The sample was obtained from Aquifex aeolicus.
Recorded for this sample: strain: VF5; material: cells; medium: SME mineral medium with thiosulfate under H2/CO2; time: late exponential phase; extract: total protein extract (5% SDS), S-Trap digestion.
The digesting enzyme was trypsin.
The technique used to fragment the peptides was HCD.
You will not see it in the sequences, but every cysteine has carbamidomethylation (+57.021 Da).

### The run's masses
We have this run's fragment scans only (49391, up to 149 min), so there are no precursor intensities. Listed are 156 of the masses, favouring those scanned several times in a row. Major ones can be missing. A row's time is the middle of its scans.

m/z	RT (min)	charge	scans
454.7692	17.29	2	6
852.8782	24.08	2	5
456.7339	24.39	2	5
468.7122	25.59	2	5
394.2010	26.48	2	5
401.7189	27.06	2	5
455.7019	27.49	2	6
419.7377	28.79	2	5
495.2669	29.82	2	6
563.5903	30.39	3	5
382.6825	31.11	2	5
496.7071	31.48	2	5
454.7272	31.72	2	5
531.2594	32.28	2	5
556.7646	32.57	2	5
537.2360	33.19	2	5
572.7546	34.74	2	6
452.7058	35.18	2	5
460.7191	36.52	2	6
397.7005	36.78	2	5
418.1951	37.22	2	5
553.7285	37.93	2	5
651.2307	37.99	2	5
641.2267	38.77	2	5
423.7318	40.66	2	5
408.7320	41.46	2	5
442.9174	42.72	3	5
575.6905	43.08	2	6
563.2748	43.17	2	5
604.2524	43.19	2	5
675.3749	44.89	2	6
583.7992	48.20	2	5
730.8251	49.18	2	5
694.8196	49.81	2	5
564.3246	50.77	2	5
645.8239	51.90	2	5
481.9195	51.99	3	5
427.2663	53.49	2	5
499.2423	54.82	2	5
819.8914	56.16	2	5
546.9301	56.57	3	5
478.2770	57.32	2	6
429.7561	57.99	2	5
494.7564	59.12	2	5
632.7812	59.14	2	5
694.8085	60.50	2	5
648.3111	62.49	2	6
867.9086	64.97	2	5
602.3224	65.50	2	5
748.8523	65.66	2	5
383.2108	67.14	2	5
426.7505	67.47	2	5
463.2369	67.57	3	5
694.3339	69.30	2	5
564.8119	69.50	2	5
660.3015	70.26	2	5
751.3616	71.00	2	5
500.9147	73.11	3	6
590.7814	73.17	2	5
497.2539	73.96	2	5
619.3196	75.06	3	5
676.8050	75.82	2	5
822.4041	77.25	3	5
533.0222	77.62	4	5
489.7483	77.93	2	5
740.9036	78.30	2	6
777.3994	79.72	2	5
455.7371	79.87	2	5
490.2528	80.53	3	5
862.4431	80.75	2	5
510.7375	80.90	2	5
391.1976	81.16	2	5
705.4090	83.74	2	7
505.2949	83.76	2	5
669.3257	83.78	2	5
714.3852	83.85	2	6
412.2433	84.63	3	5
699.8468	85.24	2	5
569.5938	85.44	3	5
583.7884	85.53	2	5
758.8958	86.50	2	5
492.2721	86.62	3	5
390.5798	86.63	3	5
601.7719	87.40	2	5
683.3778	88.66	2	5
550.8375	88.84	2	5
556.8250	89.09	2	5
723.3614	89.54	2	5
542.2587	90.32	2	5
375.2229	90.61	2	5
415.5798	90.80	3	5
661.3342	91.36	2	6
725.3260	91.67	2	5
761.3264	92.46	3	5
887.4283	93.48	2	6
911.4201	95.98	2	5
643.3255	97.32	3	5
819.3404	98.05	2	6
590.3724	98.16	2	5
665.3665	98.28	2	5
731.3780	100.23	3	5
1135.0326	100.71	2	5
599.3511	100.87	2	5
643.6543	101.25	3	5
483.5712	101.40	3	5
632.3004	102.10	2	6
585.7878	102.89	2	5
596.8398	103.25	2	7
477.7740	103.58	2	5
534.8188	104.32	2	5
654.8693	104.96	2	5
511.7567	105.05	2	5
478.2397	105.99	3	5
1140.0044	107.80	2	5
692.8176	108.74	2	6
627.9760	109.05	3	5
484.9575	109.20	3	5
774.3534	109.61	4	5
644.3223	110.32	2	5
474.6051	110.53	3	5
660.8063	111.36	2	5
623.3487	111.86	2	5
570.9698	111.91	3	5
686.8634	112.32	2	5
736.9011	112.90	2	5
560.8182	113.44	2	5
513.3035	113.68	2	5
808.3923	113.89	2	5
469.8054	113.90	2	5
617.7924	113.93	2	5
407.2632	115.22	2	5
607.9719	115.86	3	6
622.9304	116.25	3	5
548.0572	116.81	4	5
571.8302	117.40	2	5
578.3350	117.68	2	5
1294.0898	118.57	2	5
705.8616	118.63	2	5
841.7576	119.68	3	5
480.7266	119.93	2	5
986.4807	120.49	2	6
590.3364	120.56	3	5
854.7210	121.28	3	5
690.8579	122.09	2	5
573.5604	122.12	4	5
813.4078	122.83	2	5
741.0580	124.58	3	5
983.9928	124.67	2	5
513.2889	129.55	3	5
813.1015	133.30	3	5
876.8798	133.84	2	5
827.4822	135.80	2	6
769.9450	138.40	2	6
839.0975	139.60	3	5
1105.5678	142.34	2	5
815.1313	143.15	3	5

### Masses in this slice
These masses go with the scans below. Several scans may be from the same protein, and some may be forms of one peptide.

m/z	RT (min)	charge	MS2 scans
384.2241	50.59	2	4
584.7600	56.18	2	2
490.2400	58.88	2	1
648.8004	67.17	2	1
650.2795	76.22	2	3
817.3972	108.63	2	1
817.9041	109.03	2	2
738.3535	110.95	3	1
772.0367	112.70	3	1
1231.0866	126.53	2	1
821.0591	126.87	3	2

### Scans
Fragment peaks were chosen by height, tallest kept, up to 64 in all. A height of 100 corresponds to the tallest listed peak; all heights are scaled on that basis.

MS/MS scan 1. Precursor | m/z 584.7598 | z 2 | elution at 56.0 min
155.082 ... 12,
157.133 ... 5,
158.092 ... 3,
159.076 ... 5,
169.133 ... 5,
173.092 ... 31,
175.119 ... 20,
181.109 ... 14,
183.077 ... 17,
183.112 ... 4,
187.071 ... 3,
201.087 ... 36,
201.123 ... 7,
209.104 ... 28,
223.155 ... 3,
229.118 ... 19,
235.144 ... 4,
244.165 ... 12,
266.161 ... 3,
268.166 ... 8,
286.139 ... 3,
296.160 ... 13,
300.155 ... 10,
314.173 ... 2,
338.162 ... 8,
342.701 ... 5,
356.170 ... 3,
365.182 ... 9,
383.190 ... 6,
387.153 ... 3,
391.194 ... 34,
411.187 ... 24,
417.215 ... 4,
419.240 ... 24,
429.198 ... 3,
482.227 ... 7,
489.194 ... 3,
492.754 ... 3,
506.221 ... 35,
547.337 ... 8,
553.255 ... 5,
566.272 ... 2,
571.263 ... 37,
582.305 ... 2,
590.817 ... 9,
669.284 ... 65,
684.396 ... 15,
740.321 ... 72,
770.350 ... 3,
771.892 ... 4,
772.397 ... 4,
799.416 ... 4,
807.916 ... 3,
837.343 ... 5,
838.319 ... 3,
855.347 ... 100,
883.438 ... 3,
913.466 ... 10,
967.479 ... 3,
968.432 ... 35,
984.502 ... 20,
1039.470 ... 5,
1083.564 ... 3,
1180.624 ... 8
Leading candidate: EALDAYDSER - 99%
Protein: Beta sliding clamp (dnaN, O67725)
Ion assignments: {"y1-NH3+": 158.09, "internal-DA-CO": 159.08, "a2+": 173.09, "y1+": 175.12, "b2-H2O+": 183.08, "internal-DA": 187.07, "b2+": 201.09, "internal-LD-CO": 201.12, "internal-LD": 229.12, "b3-H2O+": 296.16, "internal-ALD": 300.16, "b3+": 314.17, "y3+": 391.19, "b4-H2O+": 411.19, "b4+": 429.20, "b5-H2O+": 482.23, "y4-NH3+": 489.19, "y4+": 506.22, "y5+": 669.28, "y6+": 740.32, "y7-H2O+": 837.34, "y7-NH3+": 838.32, "y7+": 855.35, "y8+": 968.43, "y9+": 1039.47}

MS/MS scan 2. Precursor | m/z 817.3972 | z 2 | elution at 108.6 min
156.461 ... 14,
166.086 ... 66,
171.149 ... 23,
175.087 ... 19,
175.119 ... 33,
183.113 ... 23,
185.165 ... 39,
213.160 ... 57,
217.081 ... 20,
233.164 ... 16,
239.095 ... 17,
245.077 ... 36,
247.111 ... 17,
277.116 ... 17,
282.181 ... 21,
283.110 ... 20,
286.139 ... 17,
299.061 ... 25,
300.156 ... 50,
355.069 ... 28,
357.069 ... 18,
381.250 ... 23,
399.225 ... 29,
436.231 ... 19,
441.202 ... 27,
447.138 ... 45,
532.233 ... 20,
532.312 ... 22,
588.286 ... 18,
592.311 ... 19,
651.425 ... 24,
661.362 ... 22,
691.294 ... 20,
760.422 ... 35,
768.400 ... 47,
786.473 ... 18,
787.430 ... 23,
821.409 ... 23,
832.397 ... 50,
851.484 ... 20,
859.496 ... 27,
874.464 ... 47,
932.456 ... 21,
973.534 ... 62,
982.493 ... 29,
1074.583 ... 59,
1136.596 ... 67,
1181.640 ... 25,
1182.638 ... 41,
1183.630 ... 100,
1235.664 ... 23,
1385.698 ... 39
Leading candidate: DESDITNVVESGQIK - 99%
Protein: Flagellar hook-associated protein 1 (flgK, O67578)
Ion assignments: {"a2+": 217.08, "b2+": 245.08, "b4+": 447.14, "y5+": 532.31, "y6+": 661.36, "y7+": 760.42, "y8+": 859.50, "y9+": 973.53, "y10+": 1074.58}
Likely interfering peptide: IGEVVYVSGQNIEVK/2 at m/z 817.44, with b3+ 300.16, b4+ 399.23, y7+ 787.43, y8+ 874.46, y10+ 1136.60, y11+ 1235.66

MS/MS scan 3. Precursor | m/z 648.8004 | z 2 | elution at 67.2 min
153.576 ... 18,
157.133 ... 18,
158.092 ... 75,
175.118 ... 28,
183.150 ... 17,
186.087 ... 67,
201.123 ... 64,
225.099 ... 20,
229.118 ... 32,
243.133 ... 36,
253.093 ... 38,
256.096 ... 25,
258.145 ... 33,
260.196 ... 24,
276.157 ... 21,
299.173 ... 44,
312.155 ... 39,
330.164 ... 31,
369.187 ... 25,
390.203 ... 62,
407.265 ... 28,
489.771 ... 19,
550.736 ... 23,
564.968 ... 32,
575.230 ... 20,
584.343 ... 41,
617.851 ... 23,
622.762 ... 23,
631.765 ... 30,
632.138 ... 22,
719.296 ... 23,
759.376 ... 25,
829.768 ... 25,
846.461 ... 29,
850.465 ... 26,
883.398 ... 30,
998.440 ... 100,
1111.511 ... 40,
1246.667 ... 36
Leading candidate: NALDSEYEVEK - 90%
Protein: Flagellar hook-associated protein 1 (flgK, O67578)
Ion assignments: {"a2+": 158.09, "b2+": 186.09, "y2-H2O+": 258.15, "y2+": 276.16, "b3+": 299.17, "y7+": 883.40, "y8+": 998.44, "y9+": 1111.51}

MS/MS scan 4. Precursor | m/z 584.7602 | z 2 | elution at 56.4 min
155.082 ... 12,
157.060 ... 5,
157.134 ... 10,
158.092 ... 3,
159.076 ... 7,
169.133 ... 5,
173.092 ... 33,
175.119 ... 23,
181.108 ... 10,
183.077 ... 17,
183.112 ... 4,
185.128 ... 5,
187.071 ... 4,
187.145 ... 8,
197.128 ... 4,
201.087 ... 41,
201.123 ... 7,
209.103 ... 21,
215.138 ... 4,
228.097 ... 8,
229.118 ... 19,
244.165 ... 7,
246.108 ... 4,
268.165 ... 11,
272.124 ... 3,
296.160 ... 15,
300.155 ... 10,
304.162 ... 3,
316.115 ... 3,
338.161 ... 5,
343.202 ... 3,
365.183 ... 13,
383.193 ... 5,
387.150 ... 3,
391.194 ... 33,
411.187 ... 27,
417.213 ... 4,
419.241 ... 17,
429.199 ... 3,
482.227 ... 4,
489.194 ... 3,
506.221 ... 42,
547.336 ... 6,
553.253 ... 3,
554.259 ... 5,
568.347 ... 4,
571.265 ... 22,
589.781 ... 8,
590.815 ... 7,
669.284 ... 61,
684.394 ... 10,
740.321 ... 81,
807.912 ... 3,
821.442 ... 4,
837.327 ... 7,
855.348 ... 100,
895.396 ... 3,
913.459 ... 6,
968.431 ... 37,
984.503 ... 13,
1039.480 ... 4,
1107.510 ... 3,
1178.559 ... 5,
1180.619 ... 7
Same precursor as scan 1 and at about the same time. Recurring here: scan 1's b4+, y1+, y3+, y4+, y5+, y6+, y7+ and y8+.
Leading candidate: EALDAYDSER - 99%
Protein: Beta sliding clamp (dnaN, O67725)
Ion assignments: {"internal-AL-CO": 157.13, "y1-NH3+": 158.09, "internal-DA-CO": 159.08, "a2+": 173.09, "y1+": 175.12, "b2-H2O+": 183.08, "internal-AL": 185.13, "internal-DA": 187.07, "b2+": 201.09, "internal-LD-CO": 201.12, "internal-LD": 229.12, "b3-H2O+": 296.16, "internal-ALD": 300.16, "y2+": 304.16, "y3+": 391.19, "b4-H2O+": 411.19, "b4+": 429.20, "b5-H2O+": 482.23, "y4-NH3+": 489.19, "y4+": 506.22, "y5+": 669.28, "y6+": 740.32, "y7+": 855.35, "y8+": 968.43}

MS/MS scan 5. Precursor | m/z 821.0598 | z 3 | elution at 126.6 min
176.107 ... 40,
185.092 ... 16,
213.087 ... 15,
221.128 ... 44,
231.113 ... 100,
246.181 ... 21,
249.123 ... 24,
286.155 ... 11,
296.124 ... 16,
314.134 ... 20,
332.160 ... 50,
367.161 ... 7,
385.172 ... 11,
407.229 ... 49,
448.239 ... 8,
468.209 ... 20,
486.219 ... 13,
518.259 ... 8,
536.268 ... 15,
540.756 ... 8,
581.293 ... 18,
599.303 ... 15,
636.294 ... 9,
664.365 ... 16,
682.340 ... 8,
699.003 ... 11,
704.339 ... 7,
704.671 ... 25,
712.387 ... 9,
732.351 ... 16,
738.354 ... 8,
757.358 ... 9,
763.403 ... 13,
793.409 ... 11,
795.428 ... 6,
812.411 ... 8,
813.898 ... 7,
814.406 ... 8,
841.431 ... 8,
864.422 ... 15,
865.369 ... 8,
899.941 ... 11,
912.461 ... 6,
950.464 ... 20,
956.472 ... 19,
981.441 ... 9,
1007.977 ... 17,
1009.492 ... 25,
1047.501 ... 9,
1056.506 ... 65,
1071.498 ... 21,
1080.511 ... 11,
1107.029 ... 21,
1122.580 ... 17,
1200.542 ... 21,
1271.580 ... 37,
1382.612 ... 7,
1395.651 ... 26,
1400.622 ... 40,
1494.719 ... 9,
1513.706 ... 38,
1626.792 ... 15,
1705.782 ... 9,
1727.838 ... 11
Leading candidate: FTTPDTATLLEAEDYEKEPYK - 99%
Protein: Beta sliding clamp (dnaN, O67725)
Ion assignments: {"internal-PD-CO": 185.09, "internal-PD": 213.09, "a2+": 221.13, "b2-H2O+": 231.11, "b2+": 249.12, "internal-TPD-H2O": 296.12, "internal-TPD": 314.13, "b3-H2O+": 332.16, "internal-PDTA": 385.17, "y3+": 407.23, "internal-PDTAT": 486.22, "y4-H2O+": 518.26, "y4+": 536.27, "internal-PDTATL": 599.30, "y10++": 636.29, "y5+": 664.37, "y18+++": 704.67, "y19+++": 738.35, "y12++": 757.36, "y6+": 793.41, "y13++": 813.90, "y13++ M+1": 814.41, "y14++": 864.42, "y15++": 899.94, "y16++": 950.46, "y7+": 956.47, "y17++": 1007.98, "y18-H2O++": 1047.50, "y18++": 1056.51, "y8+": 1071.50, "y19++": 1107.03, "y9+": 1200.54, "y10+": 1271.58, "y11-H2O+": 1382.61, "y11+": 1400.62, "y12+": 1513.71, "y13+": 1626.79, "y14+": 1727.84}

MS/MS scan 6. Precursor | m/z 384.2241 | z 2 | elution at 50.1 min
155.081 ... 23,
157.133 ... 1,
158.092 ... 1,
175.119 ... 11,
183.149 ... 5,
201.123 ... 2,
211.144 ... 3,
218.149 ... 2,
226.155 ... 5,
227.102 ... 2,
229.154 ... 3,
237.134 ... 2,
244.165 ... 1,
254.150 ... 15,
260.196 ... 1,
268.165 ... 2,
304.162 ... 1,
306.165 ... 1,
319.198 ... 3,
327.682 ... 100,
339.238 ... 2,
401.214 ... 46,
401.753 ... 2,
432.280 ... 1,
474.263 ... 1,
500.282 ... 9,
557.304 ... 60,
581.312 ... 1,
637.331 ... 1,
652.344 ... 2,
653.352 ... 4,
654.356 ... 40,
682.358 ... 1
Leading candidate: none found

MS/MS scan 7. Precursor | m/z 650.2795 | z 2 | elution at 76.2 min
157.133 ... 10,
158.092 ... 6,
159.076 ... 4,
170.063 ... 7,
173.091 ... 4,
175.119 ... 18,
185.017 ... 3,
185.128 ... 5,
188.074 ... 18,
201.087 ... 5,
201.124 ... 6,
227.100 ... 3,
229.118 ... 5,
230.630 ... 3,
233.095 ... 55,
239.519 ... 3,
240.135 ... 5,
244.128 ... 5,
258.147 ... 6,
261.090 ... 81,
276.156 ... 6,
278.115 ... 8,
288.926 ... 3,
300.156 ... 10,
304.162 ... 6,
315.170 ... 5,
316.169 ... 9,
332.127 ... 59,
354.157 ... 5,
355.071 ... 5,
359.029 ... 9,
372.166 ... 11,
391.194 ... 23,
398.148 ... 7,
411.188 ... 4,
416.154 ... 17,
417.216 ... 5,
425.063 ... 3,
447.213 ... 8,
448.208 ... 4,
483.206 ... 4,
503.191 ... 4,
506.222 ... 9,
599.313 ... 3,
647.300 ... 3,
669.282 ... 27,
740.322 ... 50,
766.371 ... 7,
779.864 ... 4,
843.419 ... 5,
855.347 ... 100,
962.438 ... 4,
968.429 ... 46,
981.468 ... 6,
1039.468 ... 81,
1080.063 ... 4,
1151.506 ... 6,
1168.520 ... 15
Against scan 4, the neutral mass is about 131.04 Da heavier. Recurring here: that scan's y1+, y2+, y3+, y4+, y5+, y6+, y7+ and y8+. Shifted by that mass: that scan's b2+ to 332.13 (b3+ here).
Leading candidate: MEALDAYDSER - 99%
Protein: Beta sliding clamp (dnaN, O67725)
Ion assignments: {"internal-AL-CO": 157.13, "y1-NH3+": 158.09, "internal-EA-CO": 173.09, "y1+": 175.12, "internal-AL": 185.13, "internal-EA": 201.09, "internal-LD-CO": 201.12, "internal-LD": 229.12, "a2+": 233.10, "b2+": 261.09, "internal-ALD": 300.16, "y2+": 304.16, "b3+": 332.13, "y3+": 391.19, "y4+": 506.22, "y5+": 669.28, "y6+": 740.32, "y7+": 855.35, "y8+": 968.43, "y9+": 1039.47, "y10+": 1168.52}

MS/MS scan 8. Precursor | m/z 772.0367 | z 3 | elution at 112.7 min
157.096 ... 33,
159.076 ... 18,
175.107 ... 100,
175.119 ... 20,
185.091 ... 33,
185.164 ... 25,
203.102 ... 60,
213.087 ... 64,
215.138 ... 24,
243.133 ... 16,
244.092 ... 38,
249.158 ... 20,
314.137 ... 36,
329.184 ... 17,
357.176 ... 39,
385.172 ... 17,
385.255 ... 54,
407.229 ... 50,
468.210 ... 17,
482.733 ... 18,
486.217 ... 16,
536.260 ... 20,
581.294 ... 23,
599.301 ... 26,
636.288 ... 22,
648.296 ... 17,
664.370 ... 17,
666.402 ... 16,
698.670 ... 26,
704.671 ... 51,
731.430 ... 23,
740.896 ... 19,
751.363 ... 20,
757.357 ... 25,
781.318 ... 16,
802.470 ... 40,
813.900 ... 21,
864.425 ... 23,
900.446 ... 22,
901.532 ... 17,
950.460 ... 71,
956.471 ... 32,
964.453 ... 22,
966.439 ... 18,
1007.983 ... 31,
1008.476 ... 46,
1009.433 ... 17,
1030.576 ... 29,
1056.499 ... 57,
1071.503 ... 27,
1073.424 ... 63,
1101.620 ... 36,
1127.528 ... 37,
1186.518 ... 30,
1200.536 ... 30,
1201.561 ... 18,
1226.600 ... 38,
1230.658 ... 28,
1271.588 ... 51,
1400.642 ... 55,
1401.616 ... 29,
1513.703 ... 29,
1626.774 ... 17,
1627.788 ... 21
Against scan 5, this peptide measures about 147.07 Da lighter. The peaks in common include that scan's y12++, y13+, y13++, y14++, y16++, y17++, y18++ and y18+++.
Leading candidate: TTPDTATLLEAEDYEKEPYK - 98%
Protein: Beta sliding clamp (dnaN, O67725)
Ion assignments: {"a2+": 175.11, "b2-H2O+": 185.09, "b2+": 203.10, "internal-TPD": 314.14, "internal-PDTA": 385.17, "y3+": 407.23, "internal-PDTAT": 486.22, "y8++": 536.26, "internal-PDTATL": 599.30, "y10++": 636.29, "y5+": 664.37, "y18+++": 704.67, "y12++": 757.36, "y13++": 813.90, "y14++": 864.43, "y16++": 950.46, "y7+": 956.47, "y17++": 1007.98, "y17++ M+1": 1008.48, "y18++": 1056.50, "y8+": 1071.50, "y9+": 1200.54, "y10+": 1271.59, "y11+": 1400.64, "y12+": 1513.70, "y13+": 1626.77, "y13+ M+1": 1627.79}

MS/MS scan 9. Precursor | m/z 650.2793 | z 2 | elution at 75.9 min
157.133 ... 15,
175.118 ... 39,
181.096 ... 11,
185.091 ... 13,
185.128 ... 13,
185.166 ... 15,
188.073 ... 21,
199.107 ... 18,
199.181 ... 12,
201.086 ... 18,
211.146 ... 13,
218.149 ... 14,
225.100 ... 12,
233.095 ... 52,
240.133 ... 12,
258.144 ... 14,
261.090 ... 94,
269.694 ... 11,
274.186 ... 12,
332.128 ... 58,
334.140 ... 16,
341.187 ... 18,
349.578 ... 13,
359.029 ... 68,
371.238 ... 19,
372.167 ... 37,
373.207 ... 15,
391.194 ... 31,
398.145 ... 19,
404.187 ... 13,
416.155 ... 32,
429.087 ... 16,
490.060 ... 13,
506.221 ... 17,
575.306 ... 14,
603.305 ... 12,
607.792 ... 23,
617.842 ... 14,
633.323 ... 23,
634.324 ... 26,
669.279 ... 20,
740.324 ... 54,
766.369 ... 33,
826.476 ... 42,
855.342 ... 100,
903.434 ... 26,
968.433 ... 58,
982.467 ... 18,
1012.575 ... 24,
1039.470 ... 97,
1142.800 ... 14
Same precursor as scan 7 and at about the same time. Recurring here: that scan's y1+, y3+, y4+, y5+, y6+, y7+, y8+ and y9+.
Leading candidate: MEALDAYDSER - 99%
Protein: Beta sliding clamp (dnaN, O67725)
Ion assignments: {"internal-AL-CO": 157.13, "y1+": 175.12, "internal-AL": 185.13, "internal-EA": 201.09, "a2+": 233.10, "b2+": 261.09, "b3+": 332.13, "y3+": 391.19, "y4+": 506.22, "y5+": 669.28, "y6+": 740.32, "y7+": 855.34, "y8+": 968.43, "y9+": 1039.47}

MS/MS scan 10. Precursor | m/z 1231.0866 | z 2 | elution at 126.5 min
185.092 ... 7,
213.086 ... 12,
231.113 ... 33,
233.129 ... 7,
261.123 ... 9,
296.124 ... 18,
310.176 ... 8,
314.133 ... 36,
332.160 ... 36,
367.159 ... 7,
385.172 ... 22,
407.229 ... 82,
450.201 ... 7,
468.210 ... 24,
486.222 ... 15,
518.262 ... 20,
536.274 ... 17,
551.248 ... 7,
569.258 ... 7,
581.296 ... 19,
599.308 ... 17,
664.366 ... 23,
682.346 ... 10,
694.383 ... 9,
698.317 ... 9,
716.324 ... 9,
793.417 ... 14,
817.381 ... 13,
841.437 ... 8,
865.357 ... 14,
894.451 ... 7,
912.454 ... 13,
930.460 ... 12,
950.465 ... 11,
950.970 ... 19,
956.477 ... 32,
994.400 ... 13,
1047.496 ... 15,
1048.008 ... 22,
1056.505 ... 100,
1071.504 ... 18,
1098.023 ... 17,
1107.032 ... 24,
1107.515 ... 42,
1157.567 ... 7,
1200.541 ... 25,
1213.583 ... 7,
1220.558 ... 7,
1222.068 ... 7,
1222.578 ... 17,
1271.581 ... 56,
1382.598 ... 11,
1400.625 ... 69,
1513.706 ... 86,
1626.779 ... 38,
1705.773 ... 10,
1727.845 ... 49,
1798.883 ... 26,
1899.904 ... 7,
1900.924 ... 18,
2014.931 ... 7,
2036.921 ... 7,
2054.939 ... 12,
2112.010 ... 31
The same neutral mass as scan 5, in a different charge state and at about the same time. The peaks in common include scan 5's y10+, y11+, y12+, y13+, y14+, y16++, y18++ and y19++.
Leading candidate: FTTPDTATLLEAEDYEKEPYK - 99%
Protein: Beta sliding clamp (dnaN, O67725)
Ion assignments: {"internal-PD-CO": 185.09, "internal-PD": 213.09, "b2-H2O+": 231.11, "internal-PY-CO": 233.13, "internal-PY": 261.12, "internal-TPD-H2O": 296.12, "y2+": 310.18, "internal-TPD": 314.13, "b3-H2O+": 332.16, "internal-PDTA": 385.17, "y3+": 407.23, "internal-PDTAT": 486.22, "y4-H2O+": 518.26, "y4+": 536.27, "internal-PDTATL": 599.31, "y5+": 664.37, "b7-H2O+": 716.32, "y6+": 793.42, "b8-H2O+": 817.38, "b9-H2O+": 930.46, "y16++": 950.47, "y16++ M+1": 950.97, "y7+": 956.48, "y18-H2O++": 1047.50, "y18-NH3++": 1048.01, "y18++": 1056.51, "y8+": 1071.50, "y19-H2O++": 1098.02, "y19++": 1107.03, "y20++": 1157.57, "y9+": 1200.54, "p-H2O++": 1222.07, "p-NH3++": 1222.58, "y10+": 1271.58, "y11-H2O+": 1382.60, "y11+": 1400.63, "y12+": 1513.71, "y13+": 1626.78, "y14+": 1727.85, "y15+": 1798.88, "y16+": 1899.90, "y17+": 2014.93, "b18-H2O+": 2036.92, "b18+": 2054.94, "y18+": 2112.01}

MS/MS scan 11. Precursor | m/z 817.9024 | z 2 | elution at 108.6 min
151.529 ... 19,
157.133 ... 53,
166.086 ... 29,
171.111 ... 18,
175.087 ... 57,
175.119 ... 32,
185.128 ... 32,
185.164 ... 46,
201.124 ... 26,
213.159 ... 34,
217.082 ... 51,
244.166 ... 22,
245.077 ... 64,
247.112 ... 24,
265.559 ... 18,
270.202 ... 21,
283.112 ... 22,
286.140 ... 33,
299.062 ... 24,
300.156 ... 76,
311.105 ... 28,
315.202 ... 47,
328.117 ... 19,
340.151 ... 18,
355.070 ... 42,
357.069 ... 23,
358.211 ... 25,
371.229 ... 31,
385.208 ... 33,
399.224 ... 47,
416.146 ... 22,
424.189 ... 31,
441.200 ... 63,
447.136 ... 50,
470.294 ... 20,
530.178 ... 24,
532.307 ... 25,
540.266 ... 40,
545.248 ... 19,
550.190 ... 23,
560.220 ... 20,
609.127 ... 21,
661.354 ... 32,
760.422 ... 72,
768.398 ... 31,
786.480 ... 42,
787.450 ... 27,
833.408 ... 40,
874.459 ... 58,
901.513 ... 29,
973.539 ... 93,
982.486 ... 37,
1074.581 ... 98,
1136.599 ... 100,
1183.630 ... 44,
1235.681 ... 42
Leading candidate: DESDITNVVESGQIK at M+1 - 99%
Protein: Flagellar hook-associated protein 1 (flgK, O67578)
Ion assignments: {"a2+": 217.08, "b2+": 245.08, "y3-NH3+": 371.23, "b4+": 447.14, "y5+": 532.31, "b5+": 560.22, "y6+": 661.35, "y7+": 760.42, "y9+": 973.54, "y10+": 1074.58}

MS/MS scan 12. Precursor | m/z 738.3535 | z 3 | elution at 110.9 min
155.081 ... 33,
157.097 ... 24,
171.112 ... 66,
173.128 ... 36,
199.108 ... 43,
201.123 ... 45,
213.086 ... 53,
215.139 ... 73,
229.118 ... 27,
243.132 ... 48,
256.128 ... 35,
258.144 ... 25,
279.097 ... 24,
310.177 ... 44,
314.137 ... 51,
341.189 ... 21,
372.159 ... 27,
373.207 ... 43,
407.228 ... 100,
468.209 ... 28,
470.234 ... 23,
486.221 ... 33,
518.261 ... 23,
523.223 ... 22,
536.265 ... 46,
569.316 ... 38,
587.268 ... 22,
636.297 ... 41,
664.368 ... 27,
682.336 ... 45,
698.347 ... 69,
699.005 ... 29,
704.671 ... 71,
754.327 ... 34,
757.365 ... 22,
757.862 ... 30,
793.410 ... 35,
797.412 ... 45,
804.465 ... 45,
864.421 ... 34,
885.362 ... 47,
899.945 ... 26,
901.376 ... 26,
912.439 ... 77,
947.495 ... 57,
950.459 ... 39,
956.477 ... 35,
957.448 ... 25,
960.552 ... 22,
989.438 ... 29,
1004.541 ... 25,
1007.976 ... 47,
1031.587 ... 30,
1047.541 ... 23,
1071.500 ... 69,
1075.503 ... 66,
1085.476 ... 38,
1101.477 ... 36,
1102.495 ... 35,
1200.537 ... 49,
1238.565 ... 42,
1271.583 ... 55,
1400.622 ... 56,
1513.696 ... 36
Compared with scan 8, the neutral mass is about 101.05 Da lighter. Shared peaks include scan 8's y10++, y11+, y12+, y12++, y14++, y16++, y17++ and y18+++.
Leading candidate: TPDTATLLEAEDYEKEPYK - 99%
Protein: Beta sliding clamp (dnaN, O67725)
Ion assignments: {"a2+": 171.11, "b2+": 199.11, "internal-PD": 213.09, "internal-TL": 215.14, "internal-LE": 243.13, "internal-EK": 258.14, "internal-DY": 279.10, "y2+": 310.18, "b3+": 314.14, "y3+": 407.23, "b5-H2O+": 468.21, "y7-NH3++": 470.23, "b5+": 486.22, "y4-H2O+": 518.26, "y4+": 536.27, "b6+": 587.27, "y10++": 636.30, "y5+": 664.37, "b7-H2O+": 682.34, "y18+++": 704.67, "y12++": 757.37, "y12++ M+1": 757.86, "y6+": 793.41, "y14++": 864.42, "y15++": 899.95, "y16++": 950.46, "y7+": 956.48, "y17++": 1007.98, "y8+": 1071.50, "y9+": 1200.54, "y10+": 1271.58, "y11+": 1400.62, "y12+": 1513.70}

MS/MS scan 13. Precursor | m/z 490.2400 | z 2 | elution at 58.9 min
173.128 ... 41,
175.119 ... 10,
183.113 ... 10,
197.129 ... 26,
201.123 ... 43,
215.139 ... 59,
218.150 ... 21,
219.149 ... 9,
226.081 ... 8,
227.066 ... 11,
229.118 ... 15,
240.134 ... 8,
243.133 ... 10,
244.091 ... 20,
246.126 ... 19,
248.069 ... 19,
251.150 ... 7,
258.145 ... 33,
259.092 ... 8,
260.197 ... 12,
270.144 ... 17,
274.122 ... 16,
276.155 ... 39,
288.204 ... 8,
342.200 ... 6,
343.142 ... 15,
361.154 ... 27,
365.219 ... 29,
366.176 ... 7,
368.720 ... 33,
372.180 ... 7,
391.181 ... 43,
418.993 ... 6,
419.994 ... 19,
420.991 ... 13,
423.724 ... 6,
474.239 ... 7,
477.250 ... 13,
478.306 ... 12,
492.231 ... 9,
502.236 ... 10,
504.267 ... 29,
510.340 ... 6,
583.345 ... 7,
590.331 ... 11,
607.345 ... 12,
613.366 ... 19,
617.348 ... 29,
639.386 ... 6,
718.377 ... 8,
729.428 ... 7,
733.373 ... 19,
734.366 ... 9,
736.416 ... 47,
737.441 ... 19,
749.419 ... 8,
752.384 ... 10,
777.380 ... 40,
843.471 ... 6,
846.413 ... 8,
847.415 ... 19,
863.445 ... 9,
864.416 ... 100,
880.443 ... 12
Leading candidate: no reliable match
Part of the spectrum fits: ISCLIDEK/2 at m/z 489.25, with b2+ 201.12, y2+ 276.16, b3+ 361.15, y3+ 391.18, b4+ 474.24, y4+ 504.27, y5+ 617.35, y6+ 777.38, y7+ 864.42

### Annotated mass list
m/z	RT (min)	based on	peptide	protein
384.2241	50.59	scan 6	unassigned	-
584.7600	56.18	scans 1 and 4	EALDAYDSER	dnaN
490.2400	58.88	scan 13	unassigned	-
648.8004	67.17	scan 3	NALDSEYEVEK	flgK
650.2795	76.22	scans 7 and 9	MEALDAYDSER	dnaN
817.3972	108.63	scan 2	DESDITNVVESGQIK	flgK
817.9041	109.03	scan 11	DESDITNVVESGQIK at M+1	flgK
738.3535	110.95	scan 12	TPDTATLLEAEDYEKEPYK	dnaN
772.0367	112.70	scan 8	TTPDTATLLEAEDYEKEPYK	dnaN
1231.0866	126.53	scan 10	FTTPDTATLLEAEDYEKEPYK	dnaN
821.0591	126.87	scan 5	FTTPDTATLLEAEDYEKEPYK	dnaN

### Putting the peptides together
- Scans 1, 4, 5, 7, 8, 9, 10 and 12: 5 peptides of Beta sliding clamp (dnaN, O67725). These scans cover residues 320-330 and 335-355 of its 363 residues.
- Scans 2, 3 and 11: 2 peptides of Flagellar hook-associated protein 1 (flgK, O67578). These scans cover residues 253-267 and 363-373 of its 426 residues.